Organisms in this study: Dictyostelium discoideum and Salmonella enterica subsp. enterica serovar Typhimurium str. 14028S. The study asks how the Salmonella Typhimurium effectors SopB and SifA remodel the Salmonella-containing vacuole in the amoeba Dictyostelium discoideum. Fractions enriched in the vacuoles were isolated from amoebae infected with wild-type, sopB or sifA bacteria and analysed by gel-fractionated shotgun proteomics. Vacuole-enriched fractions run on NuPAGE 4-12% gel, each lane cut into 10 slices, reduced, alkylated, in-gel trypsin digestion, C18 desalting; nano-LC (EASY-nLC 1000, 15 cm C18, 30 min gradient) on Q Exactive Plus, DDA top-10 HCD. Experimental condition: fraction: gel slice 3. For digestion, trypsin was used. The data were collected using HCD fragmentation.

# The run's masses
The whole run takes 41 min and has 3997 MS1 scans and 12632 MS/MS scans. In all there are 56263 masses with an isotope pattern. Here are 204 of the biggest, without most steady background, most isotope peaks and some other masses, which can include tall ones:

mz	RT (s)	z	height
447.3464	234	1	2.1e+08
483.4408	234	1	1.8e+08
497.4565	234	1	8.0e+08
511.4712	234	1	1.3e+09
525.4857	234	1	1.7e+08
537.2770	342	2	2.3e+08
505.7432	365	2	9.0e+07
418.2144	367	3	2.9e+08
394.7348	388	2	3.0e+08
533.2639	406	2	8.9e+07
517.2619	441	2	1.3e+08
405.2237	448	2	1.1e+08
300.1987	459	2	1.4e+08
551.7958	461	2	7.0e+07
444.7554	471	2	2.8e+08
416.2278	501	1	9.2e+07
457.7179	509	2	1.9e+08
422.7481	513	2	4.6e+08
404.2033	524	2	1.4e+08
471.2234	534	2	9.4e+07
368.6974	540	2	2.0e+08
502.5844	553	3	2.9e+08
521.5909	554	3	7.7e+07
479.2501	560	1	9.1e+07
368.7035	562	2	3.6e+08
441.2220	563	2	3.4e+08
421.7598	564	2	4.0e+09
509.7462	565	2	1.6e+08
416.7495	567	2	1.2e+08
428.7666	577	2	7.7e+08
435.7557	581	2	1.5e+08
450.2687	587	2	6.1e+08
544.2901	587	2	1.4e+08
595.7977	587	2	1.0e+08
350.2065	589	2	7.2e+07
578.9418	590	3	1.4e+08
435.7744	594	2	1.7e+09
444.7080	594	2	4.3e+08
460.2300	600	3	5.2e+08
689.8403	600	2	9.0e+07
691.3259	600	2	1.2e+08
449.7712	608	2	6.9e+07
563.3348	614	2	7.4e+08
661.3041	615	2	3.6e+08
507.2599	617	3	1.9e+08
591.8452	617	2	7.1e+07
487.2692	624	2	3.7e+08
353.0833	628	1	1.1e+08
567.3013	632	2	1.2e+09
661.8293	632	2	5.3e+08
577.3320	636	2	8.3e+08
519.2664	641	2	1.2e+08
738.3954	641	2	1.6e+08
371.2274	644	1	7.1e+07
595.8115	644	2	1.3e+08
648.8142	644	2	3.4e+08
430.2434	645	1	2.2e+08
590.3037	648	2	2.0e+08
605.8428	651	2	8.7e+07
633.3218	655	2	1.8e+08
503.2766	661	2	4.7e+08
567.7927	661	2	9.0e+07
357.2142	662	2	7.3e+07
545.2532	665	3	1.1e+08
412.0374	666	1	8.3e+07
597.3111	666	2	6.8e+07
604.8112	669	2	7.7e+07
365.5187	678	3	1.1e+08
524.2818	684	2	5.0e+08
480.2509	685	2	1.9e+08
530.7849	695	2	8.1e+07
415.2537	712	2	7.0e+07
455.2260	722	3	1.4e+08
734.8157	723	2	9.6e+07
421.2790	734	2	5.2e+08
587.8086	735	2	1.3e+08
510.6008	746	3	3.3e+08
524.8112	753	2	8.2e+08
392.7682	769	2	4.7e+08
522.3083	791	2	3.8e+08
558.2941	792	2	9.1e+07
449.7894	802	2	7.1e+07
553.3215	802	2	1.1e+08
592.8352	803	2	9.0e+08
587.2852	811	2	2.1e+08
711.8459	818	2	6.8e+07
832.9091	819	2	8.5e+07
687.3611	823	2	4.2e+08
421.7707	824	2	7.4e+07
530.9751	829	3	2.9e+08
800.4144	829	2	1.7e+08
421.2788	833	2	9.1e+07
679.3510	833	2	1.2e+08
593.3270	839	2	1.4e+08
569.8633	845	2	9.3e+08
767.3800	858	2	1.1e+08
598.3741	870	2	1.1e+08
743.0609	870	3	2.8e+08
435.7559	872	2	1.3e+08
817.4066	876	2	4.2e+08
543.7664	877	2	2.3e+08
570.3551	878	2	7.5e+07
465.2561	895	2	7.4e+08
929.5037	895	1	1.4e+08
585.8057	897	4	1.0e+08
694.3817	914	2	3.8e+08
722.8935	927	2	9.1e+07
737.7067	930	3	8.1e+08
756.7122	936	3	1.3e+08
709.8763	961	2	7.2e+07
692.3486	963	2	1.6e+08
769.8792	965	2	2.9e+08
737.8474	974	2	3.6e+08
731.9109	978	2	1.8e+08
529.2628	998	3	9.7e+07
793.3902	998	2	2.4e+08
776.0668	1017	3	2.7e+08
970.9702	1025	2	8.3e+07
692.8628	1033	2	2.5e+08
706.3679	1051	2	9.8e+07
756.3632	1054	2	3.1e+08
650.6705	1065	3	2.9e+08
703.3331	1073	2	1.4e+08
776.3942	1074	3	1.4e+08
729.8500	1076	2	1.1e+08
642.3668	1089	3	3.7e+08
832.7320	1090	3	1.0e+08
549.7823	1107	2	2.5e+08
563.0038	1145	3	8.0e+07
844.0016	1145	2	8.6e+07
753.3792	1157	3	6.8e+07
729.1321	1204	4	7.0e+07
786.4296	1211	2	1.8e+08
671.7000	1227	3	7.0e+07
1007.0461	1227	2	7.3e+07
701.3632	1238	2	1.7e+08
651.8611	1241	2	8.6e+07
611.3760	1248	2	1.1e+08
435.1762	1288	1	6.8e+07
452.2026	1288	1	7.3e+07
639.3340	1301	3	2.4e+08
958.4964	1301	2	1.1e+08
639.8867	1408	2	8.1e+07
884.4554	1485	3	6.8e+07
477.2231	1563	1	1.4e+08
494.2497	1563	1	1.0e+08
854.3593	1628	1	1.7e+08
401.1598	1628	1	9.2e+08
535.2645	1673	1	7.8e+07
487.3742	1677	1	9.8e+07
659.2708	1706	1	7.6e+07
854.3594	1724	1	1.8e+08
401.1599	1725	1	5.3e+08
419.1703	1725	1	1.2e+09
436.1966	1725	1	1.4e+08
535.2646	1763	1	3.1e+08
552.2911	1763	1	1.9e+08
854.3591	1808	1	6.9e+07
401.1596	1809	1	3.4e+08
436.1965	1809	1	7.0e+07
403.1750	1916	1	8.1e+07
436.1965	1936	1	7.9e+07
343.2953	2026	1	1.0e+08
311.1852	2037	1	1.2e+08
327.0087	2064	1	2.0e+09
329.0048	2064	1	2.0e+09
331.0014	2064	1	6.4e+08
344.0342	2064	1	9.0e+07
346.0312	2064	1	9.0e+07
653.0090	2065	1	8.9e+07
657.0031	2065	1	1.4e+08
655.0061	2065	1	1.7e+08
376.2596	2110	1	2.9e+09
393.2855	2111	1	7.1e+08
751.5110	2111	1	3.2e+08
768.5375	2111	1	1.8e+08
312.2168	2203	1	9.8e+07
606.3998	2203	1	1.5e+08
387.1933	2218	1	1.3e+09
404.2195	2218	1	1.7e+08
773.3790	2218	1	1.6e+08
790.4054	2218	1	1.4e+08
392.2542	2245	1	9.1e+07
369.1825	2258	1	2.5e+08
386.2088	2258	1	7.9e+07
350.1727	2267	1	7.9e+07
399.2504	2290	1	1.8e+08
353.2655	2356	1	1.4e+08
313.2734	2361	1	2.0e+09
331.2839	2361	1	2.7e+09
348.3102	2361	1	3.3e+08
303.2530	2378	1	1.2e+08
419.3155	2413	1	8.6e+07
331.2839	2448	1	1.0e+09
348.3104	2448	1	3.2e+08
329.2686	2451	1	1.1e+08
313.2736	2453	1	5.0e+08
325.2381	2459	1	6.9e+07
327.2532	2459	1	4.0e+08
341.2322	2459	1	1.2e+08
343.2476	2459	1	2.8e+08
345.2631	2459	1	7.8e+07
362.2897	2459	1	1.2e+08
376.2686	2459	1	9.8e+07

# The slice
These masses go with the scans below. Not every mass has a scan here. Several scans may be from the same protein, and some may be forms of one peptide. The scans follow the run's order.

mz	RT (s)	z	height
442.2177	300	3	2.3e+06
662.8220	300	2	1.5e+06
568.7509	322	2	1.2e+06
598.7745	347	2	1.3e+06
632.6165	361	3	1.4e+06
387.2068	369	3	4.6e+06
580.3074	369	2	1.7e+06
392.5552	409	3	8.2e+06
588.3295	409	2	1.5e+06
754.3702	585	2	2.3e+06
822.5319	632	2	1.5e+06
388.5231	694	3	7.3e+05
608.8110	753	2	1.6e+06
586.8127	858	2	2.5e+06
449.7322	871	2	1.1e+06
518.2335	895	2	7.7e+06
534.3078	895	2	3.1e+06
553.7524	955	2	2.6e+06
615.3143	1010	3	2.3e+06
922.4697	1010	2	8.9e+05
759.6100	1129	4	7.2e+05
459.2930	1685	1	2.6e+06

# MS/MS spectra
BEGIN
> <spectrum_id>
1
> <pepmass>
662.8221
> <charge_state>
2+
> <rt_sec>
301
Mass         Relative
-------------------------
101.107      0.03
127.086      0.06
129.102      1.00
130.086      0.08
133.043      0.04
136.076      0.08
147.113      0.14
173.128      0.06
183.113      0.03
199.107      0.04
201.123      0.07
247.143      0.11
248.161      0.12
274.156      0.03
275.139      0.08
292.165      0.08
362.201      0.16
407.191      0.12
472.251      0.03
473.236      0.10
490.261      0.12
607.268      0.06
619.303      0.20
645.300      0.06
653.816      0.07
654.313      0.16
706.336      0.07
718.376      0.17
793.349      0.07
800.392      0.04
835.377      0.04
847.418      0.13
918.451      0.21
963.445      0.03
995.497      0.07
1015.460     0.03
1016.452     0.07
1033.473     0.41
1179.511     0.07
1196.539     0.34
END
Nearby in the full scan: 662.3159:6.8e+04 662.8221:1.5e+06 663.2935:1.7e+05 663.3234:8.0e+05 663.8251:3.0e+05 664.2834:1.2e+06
Best match: KYDAEVEQNTK
Match confidence: 99%
Source protein: Myosin-2 heavy chain (mhcA, P08799)
Fragment annotation:
101.107  a1
129.102  y1-H2O
130.086  y1-NH3
136.076  immonium Y
147.113  y1
248.161  y2
274.156  b2-H2O
275.139  b2-NH3
292.165  b2
362.201  y3
407.191  b3
472.251  y4-H2O
473.236  y4-NH3
490.261  y4
607.268  b5
619.303  y5
653.816  precursor-H2O++
654.313  precursor-NH3++
706.336  b6
718.376  y6
835.377  b7
847.418  y7
918.451  y8
963.445  b8
1015.460  y9-H2O
1016.452  y9-NH3
1033.473  y9
1179.511  y10-NH3
1196.539  y10

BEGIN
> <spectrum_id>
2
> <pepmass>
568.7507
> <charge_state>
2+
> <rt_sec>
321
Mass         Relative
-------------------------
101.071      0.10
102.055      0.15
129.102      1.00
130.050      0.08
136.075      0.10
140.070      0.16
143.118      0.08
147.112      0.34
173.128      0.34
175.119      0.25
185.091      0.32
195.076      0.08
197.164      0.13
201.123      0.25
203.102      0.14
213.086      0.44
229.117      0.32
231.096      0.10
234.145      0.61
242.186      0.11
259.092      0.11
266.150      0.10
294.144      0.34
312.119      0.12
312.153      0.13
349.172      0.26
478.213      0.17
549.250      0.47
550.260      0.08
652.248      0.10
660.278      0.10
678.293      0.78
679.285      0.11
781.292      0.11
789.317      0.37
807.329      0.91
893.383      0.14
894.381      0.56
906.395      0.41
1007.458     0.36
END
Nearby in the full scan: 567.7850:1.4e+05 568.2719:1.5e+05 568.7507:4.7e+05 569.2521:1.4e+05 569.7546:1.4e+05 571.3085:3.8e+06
Best match: ETVEEAEDSK
Match confidence: 99%
Source protein: Myosin-2 heavy chain (mhcA, P08799)
Fragment annotation:
102.055  a1
129.102  y1-H2O
147.112  y1
173.128  internal TV-CO
201.123  internal TV
203.102  a2
213.086  b2-H2O
229.117  internal VE
231.096  b2
234.145  y2
259.092  internal EE
312.153  b3-H2O
349.172  y3
478.213  y4
549.250  y5
660.278  y6-H2O
678.293  y6
789.317  y7-H2O
807.329  y7
906.395  y8
1007.458  y9

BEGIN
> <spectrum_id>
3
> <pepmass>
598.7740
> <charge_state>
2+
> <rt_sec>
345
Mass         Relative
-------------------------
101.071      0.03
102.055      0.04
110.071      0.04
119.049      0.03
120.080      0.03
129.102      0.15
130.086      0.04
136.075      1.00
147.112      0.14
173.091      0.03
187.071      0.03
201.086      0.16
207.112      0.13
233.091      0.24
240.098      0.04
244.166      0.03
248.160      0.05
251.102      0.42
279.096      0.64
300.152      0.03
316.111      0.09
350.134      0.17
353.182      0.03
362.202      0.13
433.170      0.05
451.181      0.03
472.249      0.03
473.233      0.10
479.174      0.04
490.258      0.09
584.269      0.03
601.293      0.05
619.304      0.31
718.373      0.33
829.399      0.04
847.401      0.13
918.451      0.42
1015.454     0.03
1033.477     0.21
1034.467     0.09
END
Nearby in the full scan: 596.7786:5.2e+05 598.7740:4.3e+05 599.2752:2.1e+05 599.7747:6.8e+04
Relative to scan 1, this peptide measures about 128.10 Da lighter. Shared peaks include scan 1's y2, y3, y4, y5, y6, y7, y8 and y9. Shifted by that mass: that scan's b3 to 279.096 (b2 here), b5 to 479.174 (b4 here).
Best match: YDAEVEQNTK
Match confidence: 99%
Source protein: Myosin-2 heavy chain (mhcA, P08799)
Fragment annotation:
101.071  immonium Q
102.055  immonium E
129.102  y1-H2O
130.086  y1-NH3
136.075  immonium Y
147.112  y1
173.091  internal AE-CO
187.071  internal DA
201.086  internal AE
248.160  y2
251.102  a2
279.096  b2
300.152  internal AEV
316.111  internal DAE
350.134  b3
362.202  y3
451.181  a4
472.249  y4-H2O
473.233  y4-NH3
479.174  b4
490.258  y4
601.293  y5-H2O
619.304  y5
718.373  y6
829.399  y7-H2O
847.401  y7
918.451  y8
1015.454  y9-H2O
1033.477  y9

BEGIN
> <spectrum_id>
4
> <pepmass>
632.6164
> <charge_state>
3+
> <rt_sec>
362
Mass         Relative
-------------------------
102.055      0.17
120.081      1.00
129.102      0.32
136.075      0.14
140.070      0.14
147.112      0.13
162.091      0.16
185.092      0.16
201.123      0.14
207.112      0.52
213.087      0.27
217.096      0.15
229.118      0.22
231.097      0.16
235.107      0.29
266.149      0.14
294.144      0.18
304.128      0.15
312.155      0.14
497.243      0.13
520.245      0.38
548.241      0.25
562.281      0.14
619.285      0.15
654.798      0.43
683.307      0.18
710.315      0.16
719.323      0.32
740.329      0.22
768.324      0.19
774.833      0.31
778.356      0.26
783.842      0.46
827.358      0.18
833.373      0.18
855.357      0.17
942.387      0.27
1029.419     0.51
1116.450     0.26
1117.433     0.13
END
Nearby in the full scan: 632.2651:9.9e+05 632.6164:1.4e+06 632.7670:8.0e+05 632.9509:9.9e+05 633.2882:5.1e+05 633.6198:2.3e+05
Best match: ETVEEAEDSKSEAEQSK
Match confidence: 99%
Source protein: Myosin-2 heavy chain (mhcA, P08799)
Fragment annotation:
102.055  a1
129.102  y1-H2O
147.112  y1
213.087  b2-H2O
231.097  b2
312.155  b3-H2O
497.243  y9++
562.281  y5
619.285  y11++
654.798  y12++
710.315  y13-H2O++
719.323  y13++
774.833  y14-H2O++
778.356  y7
783.842  y14++
833.373  y15++

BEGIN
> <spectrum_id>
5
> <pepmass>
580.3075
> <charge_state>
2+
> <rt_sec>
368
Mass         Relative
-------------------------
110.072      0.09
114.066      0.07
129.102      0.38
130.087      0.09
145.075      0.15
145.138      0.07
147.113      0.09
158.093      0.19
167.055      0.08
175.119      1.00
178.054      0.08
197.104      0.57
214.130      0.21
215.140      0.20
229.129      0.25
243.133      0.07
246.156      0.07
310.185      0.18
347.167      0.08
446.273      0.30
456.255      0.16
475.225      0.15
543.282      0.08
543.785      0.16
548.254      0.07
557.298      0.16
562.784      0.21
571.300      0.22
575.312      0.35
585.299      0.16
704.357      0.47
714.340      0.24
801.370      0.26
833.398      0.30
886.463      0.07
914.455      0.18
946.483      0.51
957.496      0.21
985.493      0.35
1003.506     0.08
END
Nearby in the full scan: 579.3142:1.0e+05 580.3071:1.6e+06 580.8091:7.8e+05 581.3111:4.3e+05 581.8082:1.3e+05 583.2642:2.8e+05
Best match: GRLEEESIAR
Match confidence: 99%
Source protein: Myosin-2 heavy chain (mhcA, P08799)
Fragment annotation:
158.093  y1-NH3
175.119  y1
197.104  b2-NH3
214.130  b2
215.140  internal LE-CO
229.129  y2-NH3
243.133  internal LE
246.156  y2
310.185  b3-NH3
446.273  y4
456.255  b4
543.282  y9-NH3++
557.298  y5-H2O
571.300  precursor-H2O++
575.312  y5
585.299  b5
704.357  y6
714.340  b6
801.370  b7
833.398  y7
886.463  a8
914.455  b8
946.483  y8
957.496  a9
985.493  b9

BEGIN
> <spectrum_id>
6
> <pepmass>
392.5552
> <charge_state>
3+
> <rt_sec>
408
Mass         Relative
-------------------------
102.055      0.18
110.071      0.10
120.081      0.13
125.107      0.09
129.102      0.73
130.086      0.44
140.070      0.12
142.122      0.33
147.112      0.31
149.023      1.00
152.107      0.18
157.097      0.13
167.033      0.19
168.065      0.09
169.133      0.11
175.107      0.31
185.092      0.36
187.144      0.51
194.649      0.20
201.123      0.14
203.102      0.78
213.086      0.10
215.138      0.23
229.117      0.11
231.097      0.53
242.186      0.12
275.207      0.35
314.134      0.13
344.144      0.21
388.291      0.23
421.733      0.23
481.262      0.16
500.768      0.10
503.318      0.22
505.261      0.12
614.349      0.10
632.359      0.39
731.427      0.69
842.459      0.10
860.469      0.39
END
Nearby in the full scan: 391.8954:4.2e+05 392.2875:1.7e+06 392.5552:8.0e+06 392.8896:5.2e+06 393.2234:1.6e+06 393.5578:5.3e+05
Best match: LTTEVEDIKK
Match confidence: 99%
Source protein: Myosin-2 heavy chain (mhcA, P08799)
Fragment annotation:
102.055  immonium E
129.102  y1-H2O
130.086  y1-NH3
147.112  y1
175.107  internal TT-CO
185.092  internal TT-H2O
187.144  a2
194.649  y3++
201.123  internal EV-CO
203.102  internal TT
213.086  internal TE-H2O
215.138  b2
229.117  internal EV
231.097  internal TE
242.186  internal IK
275.207  y2
344.144  internal VED
388.291  y3
421.733  y7-H2O++
481.262  y8++
503.318  y4
614.349  y5-H2O
632.359  y5
731.427  y6
842.459  y7-H2O
860.469  y7

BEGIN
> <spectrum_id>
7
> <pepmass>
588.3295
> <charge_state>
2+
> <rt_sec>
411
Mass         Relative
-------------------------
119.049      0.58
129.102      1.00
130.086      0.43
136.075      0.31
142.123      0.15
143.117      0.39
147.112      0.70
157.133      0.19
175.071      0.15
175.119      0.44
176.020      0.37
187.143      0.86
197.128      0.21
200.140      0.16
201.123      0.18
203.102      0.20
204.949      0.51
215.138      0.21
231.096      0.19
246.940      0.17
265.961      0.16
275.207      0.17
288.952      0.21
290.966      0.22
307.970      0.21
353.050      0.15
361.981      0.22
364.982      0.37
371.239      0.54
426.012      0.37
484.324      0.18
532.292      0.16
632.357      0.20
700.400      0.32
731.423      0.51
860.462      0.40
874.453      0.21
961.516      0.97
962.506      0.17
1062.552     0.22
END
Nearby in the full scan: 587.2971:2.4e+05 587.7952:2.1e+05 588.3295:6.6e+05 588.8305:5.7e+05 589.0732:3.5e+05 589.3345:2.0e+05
The same neutral mass as scan 6, in a different charge state and at about the same time. Shared peaks include scan 6's b2, y1, y2, y5, y6 and y7.
Best match: LTTEVEDIKK
Match confidence: 99%
Source protein: Myosin-2 heavy chain (mhcA, P08799)
Fragment annotation:
129.102  y1-H2O
130.086  y1-NH3
147.112  y1
187.143  a2
197.128  b2-H2O
215.138  b2
275.207  y2
632.357  y5
731.423  y6
860.462  y7
961.516  y8
1062.552  y9

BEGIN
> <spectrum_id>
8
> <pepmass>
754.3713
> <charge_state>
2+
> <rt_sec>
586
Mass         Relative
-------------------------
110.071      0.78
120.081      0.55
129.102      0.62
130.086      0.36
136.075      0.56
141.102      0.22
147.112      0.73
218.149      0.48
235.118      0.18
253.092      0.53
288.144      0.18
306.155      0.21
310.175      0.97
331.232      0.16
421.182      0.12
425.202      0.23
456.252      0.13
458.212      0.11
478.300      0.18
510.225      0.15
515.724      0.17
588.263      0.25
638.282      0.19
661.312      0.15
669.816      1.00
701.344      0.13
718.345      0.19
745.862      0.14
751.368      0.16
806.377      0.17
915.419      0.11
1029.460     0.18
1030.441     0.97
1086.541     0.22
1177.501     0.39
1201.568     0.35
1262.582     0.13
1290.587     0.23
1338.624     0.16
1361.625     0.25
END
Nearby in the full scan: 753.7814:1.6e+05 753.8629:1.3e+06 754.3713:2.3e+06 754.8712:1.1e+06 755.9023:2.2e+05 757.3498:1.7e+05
Best match: RLE(+57.02)SENEDFLAK
Match confidence: 50%
Other contenders: (+57.02)-RLESENEDFLAK (15%)
Too few site-determining ions to place the modification firmly.
Source protein: Myosin-2 heavy chain (mhcA, P08799), if the peptide is right
Fragment annotation for the leading candidate:
120.081  immonium F
129.102  y1-H2O
130.086  y1-NH3
147.112  y1
218.149  y2
331.232  y3
456.252  b3
458.212  b7++
478.300  y4
515.724  b8++
745.862  precursor-NH3++
915.419  b7
1030.441  b8
1177.501  b9
1290.587  b10
1361.625  b11

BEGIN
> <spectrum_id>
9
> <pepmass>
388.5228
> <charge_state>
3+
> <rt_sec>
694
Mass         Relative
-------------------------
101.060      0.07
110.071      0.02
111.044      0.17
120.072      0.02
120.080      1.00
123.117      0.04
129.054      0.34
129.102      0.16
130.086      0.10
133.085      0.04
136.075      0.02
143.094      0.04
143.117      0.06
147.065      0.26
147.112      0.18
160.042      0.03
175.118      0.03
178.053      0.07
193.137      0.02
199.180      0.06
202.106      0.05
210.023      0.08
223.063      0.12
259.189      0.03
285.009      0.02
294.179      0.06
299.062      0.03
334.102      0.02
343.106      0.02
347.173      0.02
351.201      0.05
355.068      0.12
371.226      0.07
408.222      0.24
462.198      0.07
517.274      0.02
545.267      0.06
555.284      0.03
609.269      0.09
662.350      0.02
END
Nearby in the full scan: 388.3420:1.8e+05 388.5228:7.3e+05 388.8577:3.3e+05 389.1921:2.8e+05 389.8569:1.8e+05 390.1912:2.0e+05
Best match: KM(+15.99)ADFFGGFK
Match confidence: 99%
Source protein: Myosin-2 heavy chain (mhcA, P08799)
Fragment annotation:
120.080  immonium F
129.102  y1-H2O
130.086  y1-NH3
147.112  y1
294.179  y2
334.102  internal M(+15.99)AD
347.173  b3
351.201  y3
408.222  y4
462.198  b4
545.267  b5-CH4SO
555.284  y5
609.269  b5

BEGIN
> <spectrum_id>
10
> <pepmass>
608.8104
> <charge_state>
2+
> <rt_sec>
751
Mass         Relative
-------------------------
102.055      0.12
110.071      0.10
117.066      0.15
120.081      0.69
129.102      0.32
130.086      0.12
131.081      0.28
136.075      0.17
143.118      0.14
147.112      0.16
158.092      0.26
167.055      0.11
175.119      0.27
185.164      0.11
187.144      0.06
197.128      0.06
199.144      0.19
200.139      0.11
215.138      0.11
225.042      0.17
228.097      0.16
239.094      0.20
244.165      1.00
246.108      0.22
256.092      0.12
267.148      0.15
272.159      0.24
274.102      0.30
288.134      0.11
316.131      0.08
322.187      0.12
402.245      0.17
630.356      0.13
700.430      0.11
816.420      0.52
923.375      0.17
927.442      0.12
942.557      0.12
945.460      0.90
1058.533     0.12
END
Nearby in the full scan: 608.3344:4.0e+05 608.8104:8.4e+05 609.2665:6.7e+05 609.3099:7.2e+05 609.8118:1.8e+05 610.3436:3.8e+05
Best match: (+57.02)-TLEGEIDNLR
Match confidence: 50%
Source protein: Myosin-2 heavy chain (mhcA, P08799), if the peptide is right
Fragment annotation:
102.055  immonium E
131.081  a1
158.092  y1-NH3
175.119  y1
244.165  a2
272.159  b2
402.245  y3
630.356  y5
816.420  y7
927.442  y8-H2O
945.460  y8

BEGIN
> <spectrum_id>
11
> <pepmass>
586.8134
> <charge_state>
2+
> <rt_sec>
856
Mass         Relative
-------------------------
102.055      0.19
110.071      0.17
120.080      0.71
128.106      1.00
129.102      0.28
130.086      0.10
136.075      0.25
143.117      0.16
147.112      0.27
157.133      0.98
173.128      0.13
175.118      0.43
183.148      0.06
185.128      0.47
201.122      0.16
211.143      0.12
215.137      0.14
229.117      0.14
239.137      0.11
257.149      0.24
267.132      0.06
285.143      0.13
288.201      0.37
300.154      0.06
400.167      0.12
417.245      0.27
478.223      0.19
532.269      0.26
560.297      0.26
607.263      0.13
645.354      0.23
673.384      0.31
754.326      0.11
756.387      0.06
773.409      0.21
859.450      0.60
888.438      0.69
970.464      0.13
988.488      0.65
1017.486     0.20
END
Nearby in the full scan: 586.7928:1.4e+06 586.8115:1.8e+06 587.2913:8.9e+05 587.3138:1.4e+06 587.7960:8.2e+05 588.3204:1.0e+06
Best match: ALEGELE(+14.02)ELR
Match confidence: 85%
Source protein: Myosin-2 heavy chain (mhcA, P08799)
Fragment annotation:
102.055  immonium E
157.133  a2
175.118  y1
185.128  b2
288.201  y2
300.154  internal LEG
417.245  y3
560.297  y4
673.384  y5
859.450  y7
988.488  y8

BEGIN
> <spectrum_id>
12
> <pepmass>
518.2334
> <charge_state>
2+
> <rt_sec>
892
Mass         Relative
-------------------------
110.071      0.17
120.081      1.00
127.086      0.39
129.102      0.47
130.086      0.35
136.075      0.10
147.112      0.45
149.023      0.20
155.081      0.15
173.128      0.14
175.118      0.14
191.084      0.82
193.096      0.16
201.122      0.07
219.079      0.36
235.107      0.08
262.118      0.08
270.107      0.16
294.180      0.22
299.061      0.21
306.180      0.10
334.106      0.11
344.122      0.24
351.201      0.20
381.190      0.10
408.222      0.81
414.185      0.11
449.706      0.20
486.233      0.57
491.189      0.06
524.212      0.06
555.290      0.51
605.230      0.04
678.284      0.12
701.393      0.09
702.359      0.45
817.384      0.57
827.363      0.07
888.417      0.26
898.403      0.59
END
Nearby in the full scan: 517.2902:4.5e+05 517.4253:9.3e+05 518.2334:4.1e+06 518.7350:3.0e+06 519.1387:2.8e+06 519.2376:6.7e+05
Relative to scan 9, this peptide measures about 128.09 Da lighter. Recurring here: that scan's y1, y2, y3, y4 and y5. Shifted by that mass: that scan's b3 to 219.079 (b2 here), b4 to 334.106 (b3 here).
Best match: M(+15.99)ADFFGGFK
Match confidence: 99%
Source protein: Myosin-2 heavy chain (mhcA, P08799)
Fragment annotation:
120.081  immonium F
129.102  y1-H2O
130.086  y1-NH3
147.112  y1
155.081  b2-CH4SO
191.084  a2
219.079  b2
262.118  internal FGG
270.107  b3-CH4SO
294.180  y2
334.106  b3
351.201  y3
408.222  y4
486.233  precursor-CH4SO++
555.290  y5
678.284  b7-CH4SO
702.359  y6
817.384  y7
888.417  y8

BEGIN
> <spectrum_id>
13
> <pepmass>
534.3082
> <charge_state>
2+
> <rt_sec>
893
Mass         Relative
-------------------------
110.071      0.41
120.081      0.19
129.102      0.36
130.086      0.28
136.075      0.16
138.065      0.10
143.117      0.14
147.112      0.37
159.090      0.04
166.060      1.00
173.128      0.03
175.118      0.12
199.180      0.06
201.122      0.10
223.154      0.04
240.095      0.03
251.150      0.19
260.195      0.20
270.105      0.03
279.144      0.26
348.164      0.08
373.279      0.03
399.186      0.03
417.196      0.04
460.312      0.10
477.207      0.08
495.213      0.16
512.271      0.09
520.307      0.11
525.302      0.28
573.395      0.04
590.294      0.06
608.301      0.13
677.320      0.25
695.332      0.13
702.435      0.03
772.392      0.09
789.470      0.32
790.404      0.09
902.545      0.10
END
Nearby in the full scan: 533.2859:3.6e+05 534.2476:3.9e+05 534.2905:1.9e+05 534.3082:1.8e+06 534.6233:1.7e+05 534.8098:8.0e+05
Best match: (+27.99)-HLSEISLLK
Match confidence: 90%
Source protein: Myosin-2 heavy chain (mhcA, P08799)
Fragment annotation:
110.071  immonium H
129.102  y1-H2O
130.086  y1-NH3
138.065  a1
147.112  y1
166.060  b1
173.128  internal LS-CO
201.122  internal LS
251.150  a2
260.195  y2
279.144  b2
348.164  b3-H2O
373.279  y3
417.196  internal SEIS
460.312  y4
477.207  b4-H2O
495.213  b4
525.302  precursor-H2O++
573.395  y5
590.294  b5-H2O
608.301  b5
677.320  b6-H2O
695.332  b6
702.435  y6
789.470  y7
790.404  b7-H2O
902.545  y8

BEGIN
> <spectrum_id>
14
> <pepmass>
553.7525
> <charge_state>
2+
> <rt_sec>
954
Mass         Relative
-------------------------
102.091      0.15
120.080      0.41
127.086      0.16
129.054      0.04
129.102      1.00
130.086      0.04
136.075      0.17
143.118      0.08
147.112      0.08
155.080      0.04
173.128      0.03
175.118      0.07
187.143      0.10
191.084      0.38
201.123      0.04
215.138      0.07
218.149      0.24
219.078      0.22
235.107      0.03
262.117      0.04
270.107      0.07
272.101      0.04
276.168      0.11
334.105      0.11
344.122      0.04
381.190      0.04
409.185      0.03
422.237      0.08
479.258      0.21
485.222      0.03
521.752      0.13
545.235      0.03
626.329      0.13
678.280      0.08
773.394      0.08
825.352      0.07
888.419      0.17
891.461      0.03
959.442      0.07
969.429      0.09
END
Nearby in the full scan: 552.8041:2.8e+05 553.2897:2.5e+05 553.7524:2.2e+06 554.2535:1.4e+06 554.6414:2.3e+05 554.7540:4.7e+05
Compared with scan 12, this peptide measures about 71.04 Da heavier. The peaks in common include that scan's b2 and b3. Moved by the same mass: scan 12's y1 to 218.149 (y2 here), y3 to 422.237 (y4 here), y4 to 479.258 (y5 here), y5 to 626.329 (y6 here), y6 to 773.394 (y7 here).
Best match: M(+15.99)ADFFGGFKA
Match confidence: 99%
Source protein: Myosin-2 heavy chain (mhcA, P08799)
Fragment annotation:
120.080  immonium F
155.080  b2-CH4SO
191.084  a2
201.123  y2-NH3
218.149  y2
219.078  b2
262.117  internal FGG
270.107  b3-CH4SO
276.168  internal FK
334.105  b3
409.185  internal FFGG
422.237  y4
479.258  y5
521.752  precursor-CH4SO++
545.235  precursor-NH3++
626.329  y6
678.280  b7-CH4SO
773.394  y7
825.352  b8-CH4SO
888.419  y8

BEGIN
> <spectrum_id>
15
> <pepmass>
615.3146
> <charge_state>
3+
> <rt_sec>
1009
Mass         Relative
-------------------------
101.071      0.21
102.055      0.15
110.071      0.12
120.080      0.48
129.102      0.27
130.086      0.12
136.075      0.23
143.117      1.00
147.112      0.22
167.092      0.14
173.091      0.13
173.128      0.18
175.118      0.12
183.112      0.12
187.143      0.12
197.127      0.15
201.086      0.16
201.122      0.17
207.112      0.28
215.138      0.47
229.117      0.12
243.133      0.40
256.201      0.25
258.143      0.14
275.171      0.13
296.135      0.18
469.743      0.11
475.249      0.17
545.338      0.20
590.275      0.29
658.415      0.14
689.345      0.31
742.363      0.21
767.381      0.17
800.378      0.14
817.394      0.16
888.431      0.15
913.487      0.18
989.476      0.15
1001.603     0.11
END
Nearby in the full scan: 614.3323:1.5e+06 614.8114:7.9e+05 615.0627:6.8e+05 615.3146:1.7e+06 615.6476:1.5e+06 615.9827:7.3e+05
Best match: LEAEIDALTAQVDAEQK
Match confidence: 99%
Source protein: Myosin-2 heavy chain (mhcA, P08799)
Fragment annotation:
101.071  immonium Q
102.055  immonium E
129.102  y1-H2O
130.086  y1-NH3
147.112  y1
215.138  a2
243.133  b2
258.143  y2-NH3
275.171  y2
475.249  y4
590.275  y5
689.345  y6
742.363  b7
800.378  y7-NH3
817.394  y7
888.431  y8
989.476  y9

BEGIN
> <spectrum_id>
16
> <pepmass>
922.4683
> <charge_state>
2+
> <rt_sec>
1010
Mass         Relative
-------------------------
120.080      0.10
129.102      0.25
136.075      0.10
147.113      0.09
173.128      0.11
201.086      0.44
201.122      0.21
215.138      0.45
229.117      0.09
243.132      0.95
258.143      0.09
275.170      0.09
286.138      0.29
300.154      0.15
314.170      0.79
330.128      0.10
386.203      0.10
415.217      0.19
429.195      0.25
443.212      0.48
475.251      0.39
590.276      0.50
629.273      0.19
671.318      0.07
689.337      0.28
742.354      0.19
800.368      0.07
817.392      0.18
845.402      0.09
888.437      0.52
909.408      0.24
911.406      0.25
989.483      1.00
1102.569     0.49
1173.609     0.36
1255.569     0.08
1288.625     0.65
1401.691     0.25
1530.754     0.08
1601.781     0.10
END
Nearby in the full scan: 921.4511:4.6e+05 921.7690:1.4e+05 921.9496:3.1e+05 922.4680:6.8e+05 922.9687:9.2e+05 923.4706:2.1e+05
The same neutral mass as scan 15, in a different charge state and at about the same time. Shared peaks include that scan's y1, y2, y4, y5, y6, y7, y8 and y9.
Best match: LEAEIDALTAQVDAEQK
Match confidence: 99%
Source protein: Myosin-2 heavy chain (mhcA, P08799)
Fragment annotation:
129.102  y1-H2O
147.113  y1
201.086  internal EA
201.122  internal ID-CO
215.138  a2
229.117  internal ID
243.132  b2
258.143  y2-NH3
275.170  y2
286.138  internal VDA
300.154  internal IDA
314.170  b3
330.128  internal EAE
386.203  y3-H2O
415.217  a4
429.195  internal AEID
443.212  b4
475.251  y4
590.276  y5
671.318  b6
689.337  y6
742.354  b7
800.368  y7-NH3
817.392  y7
888.437  y8
989.483  y9
1102.569  y10
1173.609  y11
1288.625  y12
1401.691  y13
1530.754  y14
1601.781  y15

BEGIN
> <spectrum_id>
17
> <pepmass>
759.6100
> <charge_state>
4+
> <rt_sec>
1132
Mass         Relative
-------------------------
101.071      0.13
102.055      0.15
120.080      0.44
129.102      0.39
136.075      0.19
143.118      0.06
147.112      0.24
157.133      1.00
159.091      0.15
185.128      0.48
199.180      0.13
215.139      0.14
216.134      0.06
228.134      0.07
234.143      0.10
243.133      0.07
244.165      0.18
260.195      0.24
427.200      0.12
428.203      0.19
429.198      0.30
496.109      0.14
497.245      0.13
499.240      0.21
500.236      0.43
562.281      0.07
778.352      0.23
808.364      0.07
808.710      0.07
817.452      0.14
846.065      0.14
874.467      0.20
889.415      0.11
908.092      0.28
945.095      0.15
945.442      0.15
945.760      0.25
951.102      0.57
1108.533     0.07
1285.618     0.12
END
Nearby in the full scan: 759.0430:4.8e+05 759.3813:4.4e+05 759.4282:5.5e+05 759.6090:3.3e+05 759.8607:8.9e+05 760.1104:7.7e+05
Against scan 4, this peptide measures about 1139.58 Da heavier. Recurring here: scan 4's y1, y5, y7 and y9++.
Best match: ALEGELEELRETVEEAEDSKSEAEQSK
Match confidence: 90%
Source protein: Myosin-2 heavy chain (mhcA, P08799)
Fragment annotation:
101.071  immonium Q
102.055  immonium E
129.102  y1-H2O
147.112  y1
157.133  a2
185.128  b2
215.139  internal LE-CO
216.134  y2-H2O
234.143  y2
243.133  internal LE
429.198  internal LEGE
497.245  y9++
500.236  b5
562.281  y5
778.352  y7
808.364  y21+++
846.065  y22+++
889.415  y8-NH3
908.092  y24+++
951.102  y25+++

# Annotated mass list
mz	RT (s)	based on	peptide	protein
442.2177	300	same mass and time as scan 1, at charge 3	KYDAEVEQNTK	mhcA
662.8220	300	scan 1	KYDAEVEQNTK	mhcA
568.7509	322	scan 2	ETVEEAEDSK	mhcA
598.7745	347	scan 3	YDAEVEQNTK	mhcA
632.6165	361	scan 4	ETVEEAEDSKSEAEQSK	mhcA
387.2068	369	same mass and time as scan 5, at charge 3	GRLEEESIAR	mhcA
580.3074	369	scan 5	GRLEEESIAR	mhcA
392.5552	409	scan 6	LTTEVEDIKK	mhcA
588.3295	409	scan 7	LTTEVEDIKK	mhcA
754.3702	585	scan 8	RLE(+57.02)SENEDFLAK (only a guess)	mhcA, if the peptide is right
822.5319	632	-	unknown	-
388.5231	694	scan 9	KM(+15.99)ADFFGGFK	mhcA
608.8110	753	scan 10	(+57.02)-TLEGEIDNLR (uncertain)	mhcA, if the peptide is right
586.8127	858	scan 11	ALEGELE(+14.02)ELR	mhcA
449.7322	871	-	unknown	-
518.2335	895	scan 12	M(+15.99)ADFFGGFK	mhcA
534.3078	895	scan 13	(+27.99)-HLSEISLLK	mhcA
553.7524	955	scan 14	M(+15.99)ADFFGGFKA	mhcA
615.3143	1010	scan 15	LEAEIDALTAQVDAEQK	mhcA
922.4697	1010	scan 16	LEAEIDALTAQVDAEQK	mhcA
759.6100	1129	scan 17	ALEGELEELRETVEEAEDSKSEAEQSK	mhcA
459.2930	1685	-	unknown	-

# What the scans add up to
- Scans 1, 2, 3, 4, 5, 6, 7, 9, 11, 12, 13, 14, 15, 16 and 17: 13 peptides of Myosin-2 heavy chain (mhcA, P08799). These scans cover residues 1732-1752, 1899-1925, 1965-1974, 1984-2000, 2068-2076 and 2106-2116 of its 2116 residues. Scans 8 and 10 may belong here too.